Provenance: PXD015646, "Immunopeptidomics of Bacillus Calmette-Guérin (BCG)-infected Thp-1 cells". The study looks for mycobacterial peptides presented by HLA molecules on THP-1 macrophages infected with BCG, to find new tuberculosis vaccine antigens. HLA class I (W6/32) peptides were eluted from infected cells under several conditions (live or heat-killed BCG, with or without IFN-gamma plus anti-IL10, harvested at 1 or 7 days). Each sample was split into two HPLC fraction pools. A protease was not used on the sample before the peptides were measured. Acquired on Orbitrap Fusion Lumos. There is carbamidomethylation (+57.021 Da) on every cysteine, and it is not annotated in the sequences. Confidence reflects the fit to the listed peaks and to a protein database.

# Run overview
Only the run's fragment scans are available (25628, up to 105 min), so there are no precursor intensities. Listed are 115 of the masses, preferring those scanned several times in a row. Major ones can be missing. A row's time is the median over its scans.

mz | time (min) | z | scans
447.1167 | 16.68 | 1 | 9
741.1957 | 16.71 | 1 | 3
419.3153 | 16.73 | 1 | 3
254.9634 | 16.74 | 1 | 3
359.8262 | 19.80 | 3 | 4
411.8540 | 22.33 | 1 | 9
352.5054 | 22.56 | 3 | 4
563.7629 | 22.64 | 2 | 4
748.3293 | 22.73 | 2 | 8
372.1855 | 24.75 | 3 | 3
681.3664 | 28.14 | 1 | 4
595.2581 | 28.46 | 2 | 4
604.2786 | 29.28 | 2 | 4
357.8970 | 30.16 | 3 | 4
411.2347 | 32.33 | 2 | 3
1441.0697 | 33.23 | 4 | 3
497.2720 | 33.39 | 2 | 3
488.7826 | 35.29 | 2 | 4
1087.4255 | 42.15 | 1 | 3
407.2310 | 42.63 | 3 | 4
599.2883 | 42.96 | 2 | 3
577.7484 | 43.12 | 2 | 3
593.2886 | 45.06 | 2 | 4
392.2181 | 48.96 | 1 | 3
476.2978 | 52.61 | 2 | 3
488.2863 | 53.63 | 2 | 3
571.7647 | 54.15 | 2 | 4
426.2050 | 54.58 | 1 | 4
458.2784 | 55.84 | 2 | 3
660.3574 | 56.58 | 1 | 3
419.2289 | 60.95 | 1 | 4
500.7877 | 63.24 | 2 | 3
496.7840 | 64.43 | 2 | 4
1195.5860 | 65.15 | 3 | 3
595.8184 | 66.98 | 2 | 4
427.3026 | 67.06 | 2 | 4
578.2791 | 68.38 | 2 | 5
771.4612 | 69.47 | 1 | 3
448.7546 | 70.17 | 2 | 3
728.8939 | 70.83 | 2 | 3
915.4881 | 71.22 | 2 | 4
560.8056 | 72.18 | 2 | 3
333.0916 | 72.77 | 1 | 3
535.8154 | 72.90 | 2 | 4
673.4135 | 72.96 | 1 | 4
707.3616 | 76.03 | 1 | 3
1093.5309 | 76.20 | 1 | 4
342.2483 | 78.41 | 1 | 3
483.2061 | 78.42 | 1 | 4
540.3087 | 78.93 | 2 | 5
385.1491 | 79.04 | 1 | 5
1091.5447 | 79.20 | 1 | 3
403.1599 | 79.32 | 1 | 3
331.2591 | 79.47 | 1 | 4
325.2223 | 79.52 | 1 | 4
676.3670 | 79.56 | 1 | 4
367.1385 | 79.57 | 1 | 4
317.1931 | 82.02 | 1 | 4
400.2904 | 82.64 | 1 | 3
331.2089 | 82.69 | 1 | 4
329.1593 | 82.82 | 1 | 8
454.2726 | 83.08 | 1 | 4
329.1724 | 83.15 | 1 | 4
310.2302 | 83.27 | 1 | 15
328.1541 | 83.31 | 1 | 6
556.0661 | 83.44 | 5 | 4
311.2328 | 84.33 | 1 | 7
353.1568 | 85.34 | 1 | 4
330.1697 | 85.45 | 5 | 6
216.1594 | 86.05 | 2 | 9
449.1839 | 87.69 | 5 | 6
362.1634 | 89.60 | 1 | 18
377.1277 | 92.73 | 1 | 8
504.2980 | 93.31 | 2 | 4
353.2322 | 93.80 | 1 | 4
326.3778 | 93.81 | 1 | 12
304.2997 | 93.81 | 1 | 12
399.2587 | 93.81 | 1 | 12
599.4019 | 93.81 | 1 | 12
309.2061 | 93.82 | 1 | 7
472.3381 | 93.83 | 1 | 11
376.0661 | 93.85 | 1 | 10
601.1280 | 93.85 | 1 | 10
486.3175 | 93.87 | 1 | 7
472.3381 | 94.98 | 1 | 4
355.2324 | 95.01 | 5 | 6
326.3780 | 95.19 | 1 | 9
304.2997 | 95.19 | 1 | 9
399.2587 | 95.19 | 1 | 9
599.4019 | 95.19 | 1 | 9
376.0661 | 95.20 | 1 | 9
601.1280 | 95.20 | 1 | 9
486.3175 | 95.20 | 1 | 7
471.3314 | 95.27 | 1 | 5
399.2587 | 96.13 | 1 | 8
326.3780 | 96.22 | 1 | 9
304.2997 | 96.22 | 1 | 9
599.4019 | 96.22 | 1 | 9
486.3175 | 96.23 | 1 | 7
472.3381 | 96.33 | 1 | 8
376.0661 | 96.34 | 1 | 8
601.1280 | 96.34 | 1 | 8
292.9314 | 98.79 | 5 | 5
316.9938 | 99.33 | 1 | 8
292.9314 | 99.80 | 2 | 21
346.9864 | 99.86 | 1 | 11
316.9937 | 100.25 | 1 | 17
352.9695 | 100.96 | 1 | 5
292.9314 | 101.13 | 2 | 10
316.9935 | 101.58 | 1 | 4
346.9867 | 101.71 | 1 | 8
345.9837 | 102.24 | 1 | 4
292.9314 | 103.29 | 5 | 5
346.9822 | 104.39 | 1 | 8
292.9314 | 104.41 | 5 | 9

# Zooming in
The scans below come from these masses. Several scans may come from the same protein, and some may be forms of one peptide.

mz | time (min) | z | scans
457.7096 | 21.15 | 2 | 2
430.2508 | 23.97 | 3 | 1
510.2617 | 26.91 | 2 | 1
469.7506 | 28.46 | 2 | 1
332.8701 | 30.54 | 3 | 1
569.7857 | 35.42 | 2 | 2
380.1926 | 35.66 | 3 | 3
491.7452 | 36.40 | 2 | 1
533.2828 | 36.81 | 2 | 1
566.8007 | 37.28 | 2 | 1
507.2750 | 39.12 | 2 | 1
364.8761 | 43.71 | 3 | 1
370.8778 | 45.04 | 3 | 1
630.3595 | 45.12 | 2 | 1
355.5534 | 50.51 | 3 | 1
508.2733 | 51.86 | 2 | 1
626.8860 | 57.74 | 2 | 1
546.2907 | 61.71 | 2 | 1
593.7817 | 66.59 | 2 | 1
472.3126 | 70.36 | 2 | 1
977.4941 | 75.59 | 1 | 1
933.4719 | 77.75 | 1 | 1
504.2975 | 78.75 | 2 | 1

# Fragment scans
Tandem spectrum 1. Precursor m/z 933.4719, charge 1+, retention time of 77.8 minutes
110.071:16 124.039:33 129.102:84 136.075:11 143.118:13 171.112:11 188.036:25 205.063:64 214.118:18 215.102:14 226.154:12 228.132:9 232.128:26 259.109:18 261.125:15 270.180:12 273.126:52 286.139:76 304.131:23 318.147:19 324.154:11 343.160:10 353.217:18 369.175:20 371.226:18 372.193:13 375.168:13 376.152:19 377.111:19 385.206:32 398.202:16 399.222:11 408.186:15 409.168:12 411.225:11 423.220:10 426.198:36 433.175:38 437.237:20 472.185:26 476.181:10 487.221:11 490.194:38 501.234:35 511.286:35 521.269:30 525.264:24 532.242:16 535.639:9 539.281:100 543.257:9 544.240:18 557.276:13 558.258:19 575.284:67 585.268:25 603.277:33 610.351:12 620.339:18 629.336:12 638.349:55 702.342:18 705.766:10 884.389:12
Ions assigned: {"232.128": "y2 +NV", "205.063": "b2 +GM(+15.99)", "318.147": "b3 +L", "433.175": "b4 +D", "490.194": "b5 +G", "603.277": "b6 +L", "702.342": "b7 +V", "214.118": "y2-H2O", "369.175": "b4-CH4SO", "426.198": "b5-CH4SO", "472.185": "b5-H2O", "539.281": "b6-CH4SO", "585.268": "b6-H2O", "638.349": "b7-CH4SO", "575.284": "a6"}
Proposed sequence: GM(+15.99)LDGLVNV (prob. 99%)
Protein: DnaJ homolog subfamily C member 10 (DNAJC10, Q8IXB1, Homo sapiens)

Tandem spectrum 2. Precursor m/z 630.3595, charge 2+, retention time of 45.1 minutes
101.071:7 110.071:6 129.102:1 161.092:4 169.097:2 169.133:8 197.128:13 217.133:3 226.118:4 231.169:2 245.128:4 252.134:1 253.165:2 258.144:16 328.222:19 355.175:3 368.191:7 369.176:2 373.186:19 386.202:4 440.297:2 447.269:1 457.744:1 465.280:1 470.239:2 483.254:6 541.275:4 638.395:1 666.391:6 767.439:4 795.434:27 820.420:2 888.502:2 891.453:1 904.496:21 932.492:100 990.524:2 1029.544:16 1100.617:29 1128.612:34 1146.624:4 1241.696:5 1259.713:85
Ions assigned: {"231.169": "y2 +VL", "328.222": "y3 +P", "465.280": "y4 +H", "820.420": "y7 +PEE", "891.453": "y8 +A", "990.524": "y9 +V", "1146.624": "y10 +R", "440.297": "b4", "666.391": "b6 +PE", "795.434": "b7 +E", "932.492": "b8 +H", "1029.544": "b9 +P", "1128.612": "b10 +V", "447.269": "y4-H2O", "253.165": "b2-NH3", "457.744": "b8-H2O++", "638.395": "a6", "767.439": "a7", "904.496": "a8", "1100.617": "a10", "1259.713": "p", "169.097": "int(AP)", "169.133": "int(PV-CO)", "197.128": "int(PV)", "110.071": "imm(H)"}
Proposed sequence: LRVAPEEHPVL (prob. 99%)
Protein: Actin, cytoplasmic 1 (ACTB, P60709, Homo sapiens) (or a close relative)

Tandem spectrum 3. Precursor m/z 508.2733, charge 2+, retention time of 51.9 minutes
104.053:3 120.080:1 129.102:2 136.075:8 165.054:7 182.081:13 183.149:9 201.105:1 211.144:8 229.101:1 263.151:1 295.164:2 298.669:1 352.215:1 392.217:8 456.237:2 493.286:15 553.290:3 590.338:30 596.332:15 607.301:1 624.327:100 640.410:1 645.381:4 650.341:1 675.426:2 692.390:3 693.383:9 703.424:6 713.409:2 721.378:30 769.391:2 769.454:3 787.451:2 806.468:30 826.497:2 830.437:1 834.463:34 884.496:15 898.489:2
Ions assigned: {"182.081": "y1 +Y", "295.164": "y2 +L", "392.217": "y3 +P", "787.451": "y7", "884.496": "y8 +P", "229.101": "b2 +MP", "456.237": "b4 +RA", "553.290": "b5 +P", "624.327": "b6 +A", "721.378": "b7 +P", "834.463": "b8 +L", "607.301": "b6-NH3", "201.105": "a2", "596.332": "a6", "693.383": "a7", "806.468": "a8", "183.149": "int(PL-CO)", "211.144": "int(PL)", "493.286": "int(PRAPA)", "590.338": "int(PRAPAP)", "104.053": "imm(M)", "136.075": "imm(Y)"}
Proposed sequence: MPRAPAPLY (prob. 99%)
Protein: Integrin beta-5 (ITGB5, P18084, Homo sapiens)

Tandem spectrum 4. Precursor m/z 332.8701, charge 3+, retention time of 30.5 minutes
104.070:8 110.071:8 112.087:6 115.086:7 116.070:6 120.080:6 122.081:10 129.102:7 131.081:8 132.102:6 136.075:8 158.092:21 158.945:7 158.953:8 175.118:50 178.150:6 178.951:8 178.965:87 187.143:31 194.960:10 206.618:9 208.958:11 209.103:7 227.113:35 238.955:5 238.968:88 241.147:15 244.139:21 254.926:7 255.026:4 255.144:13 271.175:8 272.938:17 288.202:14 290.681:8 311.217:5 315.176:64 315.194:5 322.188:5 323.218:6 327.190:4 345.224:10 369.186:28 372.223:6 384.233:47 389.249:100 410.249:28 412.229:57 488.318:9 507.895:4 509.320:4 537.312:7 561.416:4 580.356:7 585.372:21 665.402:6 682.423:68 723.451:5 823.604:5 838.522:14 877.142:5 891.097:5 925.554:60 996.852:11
Ions assigned: {"175.118": "y1 +R", "288.202": "y2 +L", "389.249": "y3 +T", "488.318": "y4 +V", "585.372": "y5 +P", "682.423": "y6 +P", "838.522": "y7 +R", "925.554": "y8 +S", "315.176": "b3 +ASR", "158.092": "b3++", "412.229": "b4 +P", "206.618": "b4++", "255.144": "b5++ +P", "271.175": "y2-NH3", "372.223": "y3-NH3", "665.402": "y6-NH3", "131.081": "a2", "384.233": "a4", "327.190": "p-NH3+++", "244.139": "int(SR)", "112.087": "imm(R-NH3)"}
Proposed sequence: ASRPPVTLR (prob. 99%)
Protein: Poly(rC)-binding protein 1 (PCBP1, Q15365, Homo sapiens) (or a close relative)

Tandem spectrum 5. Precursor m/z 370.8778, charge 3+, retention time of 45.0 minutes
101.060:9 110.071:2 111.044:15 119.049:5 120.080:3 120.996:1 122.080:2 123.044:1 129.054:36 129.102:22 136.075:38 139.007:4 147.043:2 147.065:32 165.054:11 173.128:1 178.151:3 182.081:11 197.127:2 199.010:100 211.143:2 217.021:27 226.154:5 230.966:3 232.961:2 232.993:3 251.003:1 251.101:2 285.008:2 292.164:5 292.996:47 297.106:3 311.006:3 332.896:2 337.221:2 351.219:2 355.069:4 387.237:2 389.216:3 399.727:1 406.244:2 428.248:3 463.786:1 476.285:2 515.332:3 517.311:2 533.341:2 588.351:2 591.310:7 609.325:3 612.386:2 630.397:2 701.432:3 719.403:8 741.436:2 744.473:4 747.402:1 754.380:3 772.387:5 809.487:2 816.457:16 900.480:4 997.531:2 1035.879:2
Ions assigned: {"182.081": "y1 +Y", "297.106": "y2 +D", "609.325": "y5 +KLA", "772.387": "y6 +Y", "900.480": "y7 +K", "997.531": "y8 +P", "211.143": "b2 +LP", "630.397": "b5 +KYK", "591.310": "y5-H2O", "754.380": "y6-H2O", "612.386": "b5-H2O", "136.075": "imm(Y)"}
Proposed sequence: LPKYKLADY (prob. 98%)
Protein: GRB10-interacting GYF protein 2 (GIGYF2, Q6Y7W6, Homo sapiens)

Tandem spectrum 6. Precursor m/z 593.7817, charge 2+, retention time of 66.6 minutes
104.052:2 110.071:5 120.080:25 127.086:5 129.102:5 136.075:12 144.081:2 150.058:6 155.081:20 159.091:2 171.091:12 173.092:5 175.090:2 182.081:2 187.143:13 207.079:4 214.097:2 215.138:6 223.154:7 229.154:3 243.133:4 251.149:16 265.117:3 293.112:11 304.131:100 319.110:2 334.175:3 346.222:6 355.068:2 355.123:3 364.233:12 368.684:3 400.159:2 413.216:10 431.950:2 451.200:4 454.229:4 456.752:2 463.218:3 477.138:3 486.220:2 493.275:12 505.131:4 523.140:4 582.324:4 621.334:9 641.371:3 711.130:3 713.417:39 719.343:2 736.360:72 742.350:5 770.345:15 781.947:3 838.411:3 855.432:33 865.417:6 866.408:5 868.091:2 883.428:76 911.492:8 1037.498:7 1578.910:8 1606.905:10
Ions assigned: {"150.058": "y1 +M", "207.079": "y2 +G", "304.131": "y3 +P", "451.200": "y4 +F", "251.149": "b2 +HL", "364.233": "b3 +I", "493.275": "b4 +E", "621.334": "b5 +Q", "736.360": "b6 +D", "368.684": "b6++", "883.428": "b7 +F", "1037.498": "b9 +PG", "346.222": "b3-H2O", "865.417": "b7-H2O", "866.408": "b7-NH3", "223.154": "a2", "855.432": "a7", "127.086": "int(PG-CO)", "155.081": "int(PG)", "215.138": "int(IE-CO)", "243.133": "int(IE)", "486.220": "int(IEQD)", "104.052": "imm(M)", "110.071": "imm(H)", "120.080": "imm(F)"}
Proposed sequence: HLIEQDFPGM (prob. 99%)
Protein: EH domain-containing protein 1 (EHD1, Q9H4M9, Homo sapiens)

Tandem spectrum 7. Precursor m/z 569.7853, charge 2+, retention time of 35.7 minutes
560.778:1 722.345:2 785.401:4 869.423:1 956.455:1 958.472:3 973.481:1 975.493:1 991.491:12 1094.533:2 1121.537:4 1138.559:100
Ions assigned: {"722.345": "y6", "975.493": "y8 +PR", "785.401": "b6", "973.481": "b8 +TS", "958.472": "y8-NH3", "869.423": "b7-NH3", "956.455": "b8-NH3", "560.778": "p-H2O++", "1138.559": "p"}
Proposed sequence: YPRPRDTSF (prob. 90%)
Protein: Ubiquinol-cytochrome c reductase complex assembly factor 2 (UQCC2, Q9BRT2, Homo sapiens)

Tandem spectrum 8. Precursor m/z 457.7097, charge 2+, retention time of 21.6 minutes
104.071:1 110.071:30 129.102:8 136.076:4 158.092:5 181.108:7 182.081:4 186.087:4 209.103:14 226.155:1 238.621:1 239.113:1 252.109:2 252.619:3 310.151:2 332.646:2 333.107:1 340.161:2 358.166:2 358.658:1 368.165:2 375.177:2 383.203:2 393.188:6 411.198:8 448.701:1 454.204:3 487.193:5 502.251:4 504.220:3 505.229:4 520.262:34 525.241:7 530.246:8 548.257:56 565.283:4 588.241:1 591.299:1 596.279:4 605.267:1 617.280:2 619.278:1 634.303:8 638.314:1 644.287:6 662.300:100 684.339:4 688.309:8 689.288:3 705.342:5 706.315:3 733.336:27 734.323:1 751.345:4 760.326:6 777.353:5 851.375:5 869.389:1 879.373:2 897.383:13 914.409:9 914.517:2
Ions assigned: {"182.081": "y1 +Y", "504.220": "y4 +HNA", "605.267": "y5 +T", "706.315": "y6 +T", "777.353": "y7 +A", "209.103": "b2 +HA", "310.151": "b3 +T", "411.198": "b4 +T", "548.257": "b5 +H", "662.300": "b6 +N", "733.336": "b7 +A", "487.193": "y4-NH3", "588.241": "y5-NH3", "688.309": "y6-H2O", "689.288": "y6-NH3", "760.326": "y7-NH3", "393.188": "b4-H2O", "530.246": "b5-H2O", "644.287": "b6-H2O", "358.166": "b7-H2O++", "358.658": "b7-NH3++", "181.108": "a2", "383.203": "a4", "520.262": "a5", "634.303": "a6", "705.342": "a7", "448.701": "p-H2O++", "914.409": "p", "158.092": "int(NA-CO)", "186.087": "int(NA)", "239.113": "int(TH)", "252.109": "int(HN)", "340.161": "int(TTH)", "454.204": "int(TTHN)", "110.071": "imm(H)", "136.076": "imm(Y)"}
Proposed sequence: HATTHNAY (prob. 99%)
Protein: Poly [ADP-ribose] polymerase 1 (PARP1, P09874, Homo sapiens)

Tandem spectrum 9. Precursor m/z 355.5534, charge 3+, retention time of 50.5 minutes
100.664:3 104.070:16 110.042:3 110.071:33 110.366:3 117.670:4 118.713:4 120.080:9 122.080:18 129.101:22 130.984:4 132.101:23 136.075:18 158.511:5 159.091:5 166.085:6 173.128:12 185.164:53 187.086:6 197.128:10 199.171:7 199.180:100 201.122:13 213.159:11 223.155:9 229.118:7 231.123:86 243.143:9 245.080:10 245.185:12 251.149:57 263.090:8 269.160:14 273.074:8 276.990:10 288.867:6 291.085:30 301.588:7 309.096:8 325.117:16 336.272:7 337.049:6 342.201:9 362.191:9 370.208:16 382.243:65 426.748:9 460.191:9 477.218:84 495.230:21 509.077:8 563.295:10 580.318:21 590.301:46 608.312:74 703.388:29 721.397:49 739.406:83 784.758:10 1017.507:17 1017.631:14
Ions assigned: {"132.101": "y1 +L", "245.185": "y2 +L", "382.243": "y3 +H", "739.406": "y6 +DNK", "370.208": "y6++", "426.748": "y7++ +I", "213.159": "b2 +VL", "721.397": "y6-H2O", "185.164": "a2", "342.201": "int(LID)", "495.230": "int(DNKH)", "110.071": "imm(H)"}
Proposed sequence: VLIDNKHLL (prob. 98%)
Protein: RUN and FYVE domain-containing protein 1 (RUFY1, Q96T51, Homo sapiens)

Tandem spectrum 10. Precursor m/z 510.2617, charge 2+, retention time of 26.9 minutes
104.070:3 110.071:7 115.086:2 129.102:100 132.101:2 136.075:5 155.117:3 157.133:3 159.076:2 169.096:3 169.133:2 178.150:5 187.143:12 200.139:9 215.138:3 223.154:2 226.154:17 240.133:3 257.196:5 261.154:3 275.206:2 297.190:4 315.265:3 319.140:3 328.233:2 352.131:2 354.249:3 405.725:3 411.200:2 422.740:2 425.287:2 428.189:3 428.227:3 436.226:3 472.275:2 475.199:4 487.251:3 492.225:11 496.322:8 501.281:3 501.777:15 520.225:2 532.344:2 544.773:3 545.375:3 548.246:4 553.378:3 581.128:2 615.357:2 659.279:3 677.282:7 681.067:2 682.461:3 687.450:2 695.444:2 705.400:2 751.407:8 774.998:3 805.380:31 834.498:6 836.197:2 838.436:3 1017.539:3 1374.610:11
Ions assigned: {"319.140": "y2 +HY", "548.246": "y5 +AGT", "677.282": "y6 +E", "805.380": "y7 +K", "215.138": "b2 +TL", "472.275": "b4 +KE", "838.436": "b8", "659.279": "y6-H2O", "187.143": "a2", "110.071": "imm(H)", "136.075": "imm(Y)"}
Proposed sequence: TLKEAGTHY (prob. 99%)
Protein: Zinc finger protein 335 (ZNF335, Q9H4Z2, Homo sapiens)

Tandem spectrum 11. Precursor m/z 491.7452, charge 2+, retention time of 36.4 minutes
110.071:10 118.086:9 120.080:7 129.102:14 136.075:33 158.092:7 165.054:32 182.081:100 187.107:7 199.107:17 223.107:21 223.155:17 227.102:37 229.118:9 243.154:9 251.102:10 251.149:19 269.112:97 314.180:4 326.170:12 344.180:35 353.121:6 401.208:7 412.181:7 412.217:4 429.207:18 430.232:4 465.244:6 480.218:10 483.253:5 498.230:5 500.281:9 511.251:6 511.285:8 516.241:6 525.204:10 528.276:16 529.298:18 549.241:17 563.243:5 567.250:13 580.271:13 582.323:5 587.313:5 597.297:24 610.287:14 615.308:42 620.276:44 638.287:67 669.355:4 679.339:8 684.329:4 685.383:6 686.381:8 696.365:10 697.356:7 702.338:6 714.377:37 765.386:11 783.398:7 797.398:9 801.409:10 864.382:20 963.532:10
Ions assigned: {"182.081": "y1 +Y", "269.112": "y2 +S", "797.398": "y7", "314.180": "b3 +NAK", "429.207": "b4 +D", "528.276": "b5 +V", "615.308": "b6 +S", "714.377": "b7 +V", "801.409": "b8 +S", "401.208": "b8++", "251.102": "y2-H2O", "412.181": "b4-NH3", "511.251": "b5-NH3", "597.297": "b6-H2O", "696.365": "b7-H2O", "697.356": "b7-NH3", "783.398": "b8-H2O", "158.092": "a2", "500.281": "a5", "587.313": "a6", "686.381": "a7", "187.107": "int(VS)", "136.075": "imm(Y)"}
Proposed sequence: NAKDVSVSY (prob. 99%)
Protein: Sulfotransferase 1B1 (SULT1B1, O43704, Homo sapiens)

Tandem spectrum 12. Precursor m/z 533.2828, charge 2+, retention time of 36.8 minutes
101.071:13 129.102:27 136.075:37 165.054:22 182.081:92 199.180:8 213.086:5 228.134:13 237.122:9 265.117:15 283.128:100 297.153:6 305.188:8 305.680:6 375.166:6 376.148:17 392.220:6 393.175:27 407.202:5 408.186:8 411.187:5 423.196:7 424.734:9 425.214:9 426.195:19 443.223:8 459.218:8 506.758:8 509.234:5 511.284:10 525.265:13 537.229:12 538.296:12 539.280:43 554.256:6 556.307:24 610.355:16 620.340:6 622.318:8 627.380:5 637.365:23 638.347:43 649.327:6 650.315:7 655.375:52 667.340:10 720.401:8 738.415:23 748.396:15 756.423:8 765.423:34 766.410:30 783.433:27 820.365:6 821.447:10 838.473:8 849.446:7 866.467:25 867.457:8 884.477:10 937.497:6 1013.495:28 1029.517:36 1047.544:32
Ions assigned: {"182.081": "y1 +Y", "283.128": "y2 +T", "411.187": "y3 +Q", "937.497": "y8", "443.223": "b4", "556.307": "b5 +I", "655.375": "b6 +V", "783.433": "b7 +Q", "392.220": "b7++", "884.477": "b8 +T", "265.117": "y2-H2O", "393.175": "y3-H2O", "297.153": "b3-NH3", "425.214": "b4-H2O", "426.195": "b4-NH3", "538.296": "b5-H2O", "539.280": "b5-NH3", "637.365": "b6-H2O", "638.347": "b6-NH3", "765.423": "b7-H2O", "766.410": "b7-NH3", "866.467": "b8-H2O", "867.457": "b8-NH3", "101.071": "a1", "627.380": "a6", "228.134": "int(VQ)", "136.075": "imm(Y)"}
Proposed sequence: QGKEIVQTY (prob. 99%)
Protein: Centlein (CNTLN, Q9NXG0, Homo sapiens)

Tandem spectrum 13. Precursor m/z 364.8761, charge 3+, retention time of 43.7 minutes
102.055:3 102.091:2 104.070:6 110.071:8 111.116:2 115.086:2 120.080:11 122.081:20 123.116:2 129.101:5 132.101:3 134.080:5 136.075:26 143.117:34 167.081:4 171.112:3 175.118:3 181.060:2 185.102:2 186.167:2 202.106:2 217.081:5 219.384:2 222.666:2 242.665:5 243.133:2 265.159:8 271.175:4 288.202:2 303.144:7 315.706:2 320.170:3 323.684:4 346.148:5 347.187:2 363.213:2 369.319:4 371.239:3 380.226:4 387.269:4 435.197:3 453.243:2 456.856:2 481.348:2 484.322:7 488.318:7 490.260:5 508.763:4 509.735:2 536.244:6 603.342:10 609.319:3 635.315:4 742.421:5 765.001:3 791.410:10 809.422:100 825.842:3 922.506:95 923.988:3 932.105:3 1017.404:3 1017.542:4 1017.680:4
Ions assigned: {"132.101": "y1 +L", "288.202": "y2 +R", "387.269": "y3 +V", "488.318": "y4 +T", "603.342": "y5 +D", "380.226": "y6++ +R", "922.506": "y7 +Y", "171.112": "b2 +GL", "271.175": "y2-NH3", "742.421": "y6-NH3", "453.243": "y7-NH3++", "143.117": "a2", "435.197": "int(YRD)", "536.244": "int(YRDT)", "136.075": "imm(Y)"}
Proposed sequence: GLYRDTVRL (prob. 99%)
Protein: eIF-2-alpha kinase GCN2 (EIF2AK4, Q9P2K8, Homo sapiens)

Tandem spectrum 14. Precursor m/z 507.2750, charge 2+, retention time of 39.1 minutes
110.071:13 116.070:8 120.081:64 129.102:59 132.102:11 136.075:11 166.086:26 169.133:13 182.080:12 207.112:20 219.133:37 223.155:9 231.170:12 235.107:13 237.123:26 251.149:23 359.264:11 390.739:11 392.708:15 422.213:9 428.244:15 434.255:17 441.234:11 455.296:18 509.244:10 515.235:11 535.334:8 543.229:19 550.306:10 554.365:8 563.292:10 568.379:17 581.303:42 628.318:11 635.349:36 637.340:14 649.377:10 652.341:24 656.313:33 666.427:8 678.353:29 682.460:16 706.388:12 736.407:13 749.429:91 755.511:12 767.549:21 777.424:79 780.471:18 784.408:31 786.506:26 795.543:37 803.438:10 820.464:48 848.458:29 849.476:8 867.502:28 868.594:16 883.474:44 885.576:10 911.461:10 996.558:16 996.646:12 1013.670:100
Ions assigned: {"166.086": "y1 +F", "237.123": "y2 +A", "251.149": "b2 +HL", "581.303": "b5 +KSD", "678.353": "b6 +P", "777.424": "b7 +V", "848.458": "b8 +A", "563.292": "b5-H2O", "223.155": "a2", "749.429": "a7", "820.464": "a8", "110.071": "imm(H)", "120.081": "imm(F)"}
Proposed sequence: HLKSDPVAF (prob. 99%)
Protein: Lysine-specific demethylase hairless (HR, O43593, Homo sapiens)
Further peaks fit a co-eluting peptide: KVLNKVITV (2+), giving y2 219.133, b4 455.296, b6 682.460, y7 786.506, b7 795.543, y8 885.576

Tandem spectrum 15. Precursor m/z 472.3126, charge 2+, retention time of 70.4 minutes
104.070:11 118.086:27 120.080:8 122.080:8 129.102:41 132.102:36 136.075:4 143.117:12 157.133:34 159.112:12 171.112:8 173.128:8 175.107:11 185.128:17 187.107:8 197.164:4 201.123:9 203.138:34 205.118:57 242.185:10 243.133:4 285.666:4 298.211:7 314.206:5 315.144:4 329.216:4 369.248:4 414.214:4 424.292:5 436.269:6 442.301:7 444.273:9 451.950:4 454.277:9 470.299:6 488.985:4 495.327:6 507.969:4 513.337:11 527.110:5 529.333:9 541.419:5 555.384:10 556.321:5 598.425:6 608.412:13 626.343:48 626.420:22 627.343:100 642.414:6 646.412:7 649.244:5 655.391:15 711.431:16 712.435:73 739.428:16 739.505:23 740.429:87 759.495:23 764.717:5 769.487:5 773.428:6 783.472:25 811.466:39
Ions assigned: {"118.086": "y1 +V", "205.118": "y2 +S", "646.412": "y6", "759.495": "y7 +L", "185.128": "b2 +AL", "298.211": "b3 +L", "513.337": "b5 +KS", "626.420": "b6 +L", "739.505": "b7 +I", "187.107": "y2-H2O", "495.327": "b5-H2O", "608.412": "b6-H2O", "157.133": "a2", "598.425": "a6", "314.206": "int(SLI)", "329.216": "int(LKS)", "442.301": "int(LLKS)"}
Proposed sequence: ALLKSLISV (prob. 99%)
Protein: CDP-diacylglycerol--inositol 3-phosphatidyltransferase (CDIPT, O14735, Homo sapiens)

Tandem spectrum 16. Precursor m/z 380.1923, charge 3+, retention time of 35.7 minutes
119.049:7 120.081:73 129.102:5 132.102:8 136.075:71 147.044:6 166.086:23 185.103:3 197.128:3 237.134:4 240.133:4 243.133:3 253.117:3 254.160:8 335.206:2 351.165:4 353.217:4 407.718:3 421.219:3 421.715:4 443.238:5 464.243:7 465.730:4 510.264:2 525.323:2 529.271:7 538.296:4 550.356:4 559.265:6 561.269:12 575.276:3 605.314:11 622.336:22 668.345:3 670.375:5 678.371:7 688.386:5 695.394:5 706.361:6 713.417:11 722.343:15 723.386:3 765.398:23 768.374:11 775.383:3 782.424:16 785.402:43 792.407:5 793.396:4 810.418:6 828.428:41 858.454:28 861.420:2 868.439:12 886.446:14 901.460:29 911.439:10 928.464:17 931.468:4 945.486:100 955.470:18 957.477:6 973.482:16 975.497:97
Same neutral mass as scan 7, in a different charge state and at about the same time. Recurring here: that scan's b6, b8, y6 and y8.
Ions assigned: {"166.086": "y1 +F", "253.117": "y2 +S", "722.343": "y6", "975.497": "y8 +PR", "670.375": "b5", "785.402": "b6 +D", "886.446": "b7 +T", "973.482": "b8 +S", "861.420": "y7-NH3", "957.477": "y8-H2O", "768.374": "b6-NH3", "868.439": "b7-H2O", "955.470": "b8-H2O", "858.454": "a7", "945.486": "a8", "254.160": "int(PR)", "622.336": "int(PRPRD)", "723.386": "int(PRPRDT)", "120.081": "imm(F)", "136.075": "imm(Y)"}
Proposed sequence: YPRPRDTSF (prob. 99%)
Protein: Ubiquinol-cytochrome c reductase complex assembly factor 2 (UQCC2, Q9BRT2, Homo sapiens)

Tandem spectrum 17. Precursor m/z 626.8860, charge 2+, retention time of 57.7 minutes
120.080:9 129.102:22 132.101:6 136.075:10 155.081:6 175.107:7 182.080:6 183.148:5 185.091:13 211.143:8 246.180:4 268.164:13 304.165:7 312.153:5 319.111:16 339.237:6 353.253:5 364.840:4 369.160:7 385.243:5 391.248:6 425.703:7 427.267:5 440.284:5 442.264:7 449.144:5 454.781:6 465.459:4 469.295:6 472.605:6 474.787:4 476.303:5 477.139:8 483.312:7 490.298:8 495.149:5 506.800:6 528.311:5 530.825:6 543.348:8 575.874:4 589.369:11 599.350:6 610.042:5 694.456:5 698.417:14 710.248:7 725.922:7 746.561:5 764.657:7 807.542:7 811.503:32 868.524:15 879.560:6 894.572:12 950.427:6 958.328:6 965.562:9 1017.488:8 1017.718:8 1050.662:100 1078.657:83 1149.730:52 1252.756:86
Ions assigned: {"175.107": "y2 +VG", "385.243": "y4 +PL", "442.264": "y5 +G", "185.091": "b2 +(+42.01)-AA", "528.311": "b5 +SKK", "599.350": "b6 +A", "698.417": "b7 +V", "811.503": "b8 +L", "868.524": "b9 +G", "1078.657": "b11 +PL", "589.369": "b12++ +V", "1050.662": "y11-H2O", "530.825": "b11-H2O++", "1252.756": "p", "155.081": "int(GP)", "183.148": "int(PL-CO)", "211.143": "int(PL)", "268.164": "int(LGP)"}
Proposed sequence: (+42.01)-AASKKAVLGPLVG (prob. 99%)
Protein: Glycerol kinase (GK, P32189, Homo sapiens) (or a close relative)

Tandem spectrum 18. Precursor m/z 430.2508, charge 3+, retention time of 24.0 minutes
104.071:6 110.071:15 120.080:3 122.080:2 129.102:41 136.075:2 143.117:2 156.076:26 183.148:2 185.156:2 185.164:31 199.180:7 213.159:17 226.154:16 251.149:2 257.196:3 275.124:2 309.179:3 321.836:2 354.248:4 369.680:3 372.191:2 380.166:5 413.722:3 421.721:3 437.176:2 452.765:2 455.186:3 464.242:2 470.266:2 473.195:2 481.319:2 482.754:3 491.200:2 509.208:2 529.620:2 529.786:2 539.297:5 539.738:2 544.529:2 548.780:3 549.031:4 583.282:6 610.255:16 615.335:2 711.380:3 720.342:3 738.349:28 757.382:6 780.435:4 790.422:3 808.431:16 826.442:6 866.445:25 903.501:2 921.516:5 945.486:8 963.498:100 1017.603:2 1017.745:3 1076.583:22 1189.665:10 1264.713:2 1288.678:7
Ions assigned: {"156.076": "y1 +H", "380.166": "y3 +SH", "509.208": "y4 +E", "610.255": "y5 +T", "738.349": "y6 +K", "369.680": "y6++", "866.445": "y7 +K", "963.498": "y8 +P", "321.836": "y8+++", "1076.583": "y9 +L", "1189.665": "y10 +L", "213.159": "b2 +VL", "275.124": "y2-H2O", "491.200": "y4-H2O", "720.342": "y6-H2O", "945.486": "y8-H2O", "529.786": "y9-H2O++", "185.164": "a2", "226.154": "int(PK)", "257.196": "int(KK)", "354.248": "int(PKK)", "455.186": "int(TESH)", "110.071": "imm(H)"}
Proposed sequence: VLLPKKTESHH (prob. 99%)
Protein: Histone H2A type 1-D (H2AC7, P20671, Homo sapiens) (or a close relative)

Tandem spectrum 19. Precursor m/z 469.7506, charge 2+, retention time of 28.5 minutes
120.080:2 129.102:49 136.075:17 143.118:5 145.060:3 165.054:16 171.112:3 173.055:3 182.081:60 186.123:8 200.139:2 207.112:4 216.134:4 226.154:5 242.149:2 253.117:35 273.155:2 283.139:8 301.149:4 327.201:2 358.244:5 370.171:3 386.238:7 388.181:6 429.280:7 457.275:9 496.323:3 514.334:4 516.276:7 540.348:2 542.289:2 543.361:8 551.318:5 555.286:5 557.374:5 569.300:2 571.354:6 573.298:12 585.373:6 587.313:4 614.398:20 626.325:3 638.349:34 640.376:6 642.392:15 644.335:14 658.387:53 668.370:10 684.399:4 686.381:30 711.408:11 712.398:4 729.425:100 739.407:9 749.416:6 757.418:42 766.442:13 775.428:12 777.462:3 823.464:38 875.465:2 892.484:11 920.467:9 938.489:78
Ions assigned: {"182.081": "y1 +Y", "253.117": "y2 +A", "551.318": "y5 +KGI", "638.349": "y6 +S", "766.442": "y7 +K", "823.464": "y8 +G", "173.055": "b2 +DG", "301.149": "b3 +K", "388.181": "b4 +S", "516.276": "b5 +K", "573.298": "b6 +G", "686.381": "b7 +I", "757.418": "b8 +A", "749.416": "y7-NH3", "283.139": "b3-H2O", "370.171": "b4-H2O", "555.286": "b6-H2O", "668.370": "b7-H2O", "739.407": "b8-H2O", "145.060": "a2", "273.155": "a3", "658.387": "a7", "729.425": "a8", "938.489": "p", "143.118": "int(GI-CO)", "171.112": "int(GI)", "186.123": "int(GK)", "216.134": "int(KS)", "242.149": "int(GIA)", "386.238": "int(SKGI)", "136.075": "imm(Y)"}
Proposed sequence: DGKSKGIAY (prob. 99%)
Protein: Nucleolin (NCL, P19338, Homo sapiens)

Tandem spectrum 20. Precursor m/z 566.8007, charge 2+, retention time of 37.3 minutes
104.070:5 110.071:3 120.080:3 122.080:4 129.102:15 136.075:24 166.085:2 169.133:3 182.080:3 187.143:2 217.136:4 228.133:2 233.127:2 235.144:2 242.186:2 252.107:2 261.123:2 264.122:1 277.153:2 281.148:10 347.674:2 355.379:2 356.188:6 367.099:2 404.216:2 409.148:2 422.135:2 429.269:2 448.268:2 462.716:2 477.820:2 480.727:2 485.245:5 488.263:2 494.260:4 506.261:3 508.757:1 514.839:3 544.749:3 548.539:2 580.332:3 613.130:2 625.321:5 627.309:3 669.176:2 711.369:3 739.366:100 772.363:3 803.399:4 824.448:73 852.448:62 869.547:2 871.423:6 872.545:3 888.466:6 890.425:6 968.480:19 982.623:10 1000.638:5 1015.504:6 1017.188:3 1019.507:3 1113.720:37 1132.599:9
Ions assigned: {"281.148": "y2 +YV", "888.466": "y7", "1019.507": "y8 +M", "488.263": "b4", "625.321": "b5 +H", "739.366": "b6 +N", "852.448": "b7 +I", "1015.504": "b8 +Y", "217.136": "a2", "711.369": "a6", "824.448": "a7", "228.133": "int(NI)", "252.107": "int(HN)", "277.153": "int(IY)", "110.071": "imm(H)", "136.075": "imm(Y)"}
Proposed sequence: LMSRHNIYV (prob. 99%)
Protein: 5-aminolevulinate synthase, non-specific, mitochondrial (ALAS1, P13196, Homo sapiens)

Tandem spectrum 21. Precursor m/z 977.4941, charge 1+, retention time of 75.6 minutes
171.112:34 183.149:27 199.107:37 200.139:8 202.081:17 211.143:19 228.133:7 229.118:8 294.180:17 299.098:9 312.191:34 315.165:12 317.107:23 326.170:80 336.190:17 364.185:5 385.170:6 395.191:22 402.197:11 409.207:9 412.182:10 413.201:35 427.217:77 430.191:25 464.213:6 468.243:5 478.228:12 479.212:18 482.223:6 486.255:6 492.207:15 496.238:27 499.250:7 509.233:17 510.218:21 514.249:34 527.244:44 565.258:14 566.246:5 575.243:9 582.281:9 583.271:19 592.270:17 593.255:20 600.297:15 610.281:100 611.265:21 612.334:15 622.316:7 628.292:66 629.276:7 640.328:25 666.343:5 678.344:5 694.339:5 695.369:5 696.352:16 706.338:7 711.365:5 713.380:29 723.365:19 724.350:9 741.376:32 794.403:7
Ions assigned: {"199.107": "b2 +TP", "312.191": "b3 +I", "427.217": "b4 +D", "514.249": "b5 +S", "628.292": "b6 +N", "741.376": "b7 +I", "409.207": "b4-H2O", "496.238": "b5-H2O", "610.281": "b6-H2O", "611.265": "b6-NH3", "723.365": "b7-H2O", "724.350": "b7-NH3", "794.403": "b8-H2O", "171.112": "a2", "486.255": "a5", "600.297": "a6", "713.380": "a7", "183.149": "int(PI-CO)", "200.139": "int(NI-CO)", "202.081": "int(SN)", "211.143": "int(PI)", "228.133": "int(NI)", "229.118": "int(ID)", "299.098": "int(DSN-H2O)", "315.165": "int(SNI)", "317.107": "int(DSN)", "326.170": "int(PID)", "413.201": "int(PIDS)", "430.191": "int(IDSN)", "527.244": "int(PIDSN)", "640.328": "int(PIDSNI)"}
Proposed sequence: TPIDSNIAF (prob. 99%)
Protein: NPC intracellular cholesterol transporter 1 (NPC1, O15118, Homo sapiens)

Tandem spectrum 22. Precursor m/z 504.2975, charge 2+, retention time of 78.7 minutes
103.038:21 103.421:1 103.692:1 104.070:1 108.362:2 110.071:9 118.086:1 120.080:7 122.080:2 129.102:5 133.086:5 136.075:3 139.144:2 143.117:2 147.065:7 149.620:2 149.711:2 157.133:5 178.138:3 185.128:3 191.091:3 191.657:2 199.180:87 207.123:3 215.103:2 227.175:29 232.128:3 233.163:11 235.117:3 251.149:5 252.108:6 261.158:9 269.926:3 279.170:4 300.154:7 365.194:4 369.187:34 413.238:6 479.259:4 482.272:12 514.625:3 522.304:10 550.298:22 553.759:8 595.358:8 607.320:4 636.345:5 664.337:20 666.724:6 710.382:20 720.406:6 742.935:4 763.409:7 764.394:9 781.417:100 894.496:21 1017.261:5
Ions assigned: {"118.086": "y1 +V", "232.128": "y2 +N", "369.187": "y3 +H", "482.272": "y4 +L", "595.358": "y5 +L", "710.382": "y6 +D", "781.417": "y7 +A", "894.496": "y8 +L", "227.175": "b2 +LL", "413.238": "b4 +AD", "215.103": "y2-NH3", "763.409": "y7-H2O", "764.394": "y7-NH3", "199.180": "a2", "157.133": "int(LA-CO)", "185.128": "int(LA)", "251.149": "int(LH)", "252.108": "int(HN)", "300.154": "int(LAD)", "365.194": "int(LHN)", "479.259": "int(DLLH)", "110.071": "imm(H)"}
Proposed sequence: LLADLLHNV (prob. 99%)
Protein: DNA fragmentation factor subunit beta (DFFB, O76075, Homo sapiens)

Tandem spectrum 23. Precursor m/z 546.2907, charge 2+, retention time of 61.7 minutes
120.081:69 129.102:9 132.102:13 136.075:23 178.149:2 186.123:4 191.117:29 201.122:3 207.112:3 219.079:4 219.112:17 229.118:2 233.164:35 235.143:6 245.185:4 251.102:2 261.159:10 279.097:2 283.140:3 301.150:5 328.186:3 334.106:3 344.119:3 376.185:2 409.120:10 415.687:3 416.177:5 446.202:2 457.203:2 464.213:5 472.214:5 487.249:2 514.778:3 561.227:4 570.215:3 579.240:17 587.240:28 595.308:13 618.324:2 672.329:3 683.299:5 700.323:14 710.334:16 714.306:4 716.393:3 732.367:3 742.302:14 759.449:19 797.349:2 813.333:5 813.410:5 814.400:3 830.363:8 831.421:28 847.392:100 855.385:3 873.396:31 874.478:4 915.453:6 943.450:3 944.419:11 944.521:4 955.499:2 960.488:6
Ions assigned: {"132.102": "y1 +L", "245.185": "y2 +L", "716.393": "y6", "831.421": "y7 +D", "261.159": "b2 +FI", "376.185": "b3 +D", "618.324": "b5 +KN", "732.367": "b6 +N", "847.392": "b7 +D", "813.410": "y7-H2O", "814.400": "y7-NH3", "487.249": "b4-NH3", "301.150": "b5-NH3++", "830.363": "b7-NH3", "415.687": "b7-NH3++", "943.450": "b8-NH3", "233.164": "a2", "201.122": "int(ID-CO)", "229.118": "int(ID)", "344.119": "int(NND)", "457.203": "int(NNDL)", "472.214": "int(DKNN)", "120.081": "imm(F)"}
Proposed sequence: FIDKNNDLL (prob. 50%); or FLDKNNDLL (prob. 50%)
Leucine and isoleucine cannot be told apart here.
Protein: Unconventional myosin-Ia (MYO1A, Q9UBC5, Homo sapiens) (or a close relative)
Further peaks fit a co-eluting peptide: FAYDGKDYL (2+), giving b2 219.112, y5 595.308, y6 710.334, b7 797.349, y7 873.396

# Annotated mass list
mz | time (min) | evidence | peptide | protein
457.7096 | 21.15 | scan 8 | HATTHNAY | PARP1
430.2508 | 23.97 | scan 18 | VLLPKKTESHH | H2AC7 (or a close relative)
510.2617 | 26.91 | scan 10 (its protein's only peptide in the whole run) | TLKEAGTHY | ZNF335 (rests on one peptide)
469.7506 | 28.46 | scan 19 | DGKSKGIAY | NCL
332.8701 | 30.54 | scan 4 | ASRPPVTLR | PCBP1 (or a close relative)
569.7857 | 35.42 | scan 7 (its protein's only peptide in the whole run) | YPRPRDTSF | UQCC2 (rests on one peptide)
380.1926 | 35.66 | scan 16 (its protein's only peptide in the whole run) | YPRPRDTSF | UQCC2 (rests on one peptide)
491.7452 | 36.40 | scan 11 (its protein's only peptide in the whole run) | NAKDVSVSY | SULT1B1 (rests on one peptide)
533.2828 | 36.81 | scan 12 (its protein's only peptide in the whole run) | QGKEIVQTY | CNTLN (rests on one peptide)
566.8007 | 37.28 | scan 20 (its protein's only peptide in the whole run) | LMSRHNIYV | ALAS1 (rests on one peptide)
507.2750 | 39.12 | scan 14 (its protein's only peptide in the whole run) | HLKSDPVAF | HR (rests on one peptide)
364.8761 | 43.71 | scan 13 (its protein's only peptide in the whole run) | GLYRDTVRL | EIF2AK4 (rests on one peptide)
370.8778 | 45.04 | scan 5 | LPKYKLADY | GIGYF2
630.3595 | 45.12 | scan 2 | LRVAPEEHPVL | ACTB (or a close relative)
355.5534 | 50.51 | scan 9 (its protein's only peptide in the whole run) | VLIDNKHLL | RUFY1 (rests on one peptide)
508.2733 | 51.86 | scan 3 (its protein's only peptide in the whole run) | MPRAPAPLY | ITGB5 (rests on one peptide)
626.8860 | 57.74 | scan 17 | (+42.01)-AASKKAVLGPLVG | GK (or a close relative)
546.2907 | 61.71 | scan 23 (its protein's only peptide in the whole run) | FIDKNNDLL (I or L uncertain) | MYO1A (or a close relative) (rests on one peptide)
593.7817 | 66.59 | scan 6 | HLIEQDFPGM | EHD1
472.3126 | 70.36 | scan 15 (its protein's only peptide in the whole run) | ALLKSLISV | CDIPT (rests on one peptide)
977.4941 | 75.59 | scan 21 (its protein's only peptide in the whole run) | TPIDSNIAF | NPC1 (rests on one peptide)
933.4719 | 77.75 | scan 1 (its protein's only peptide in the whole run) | GM(+15.99)LDGLVNV | DNAJC10 (rests on one peptide)
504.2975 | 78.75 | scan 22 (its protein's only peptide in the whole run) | LLADLLHNV | DFFB (rests on one peptide)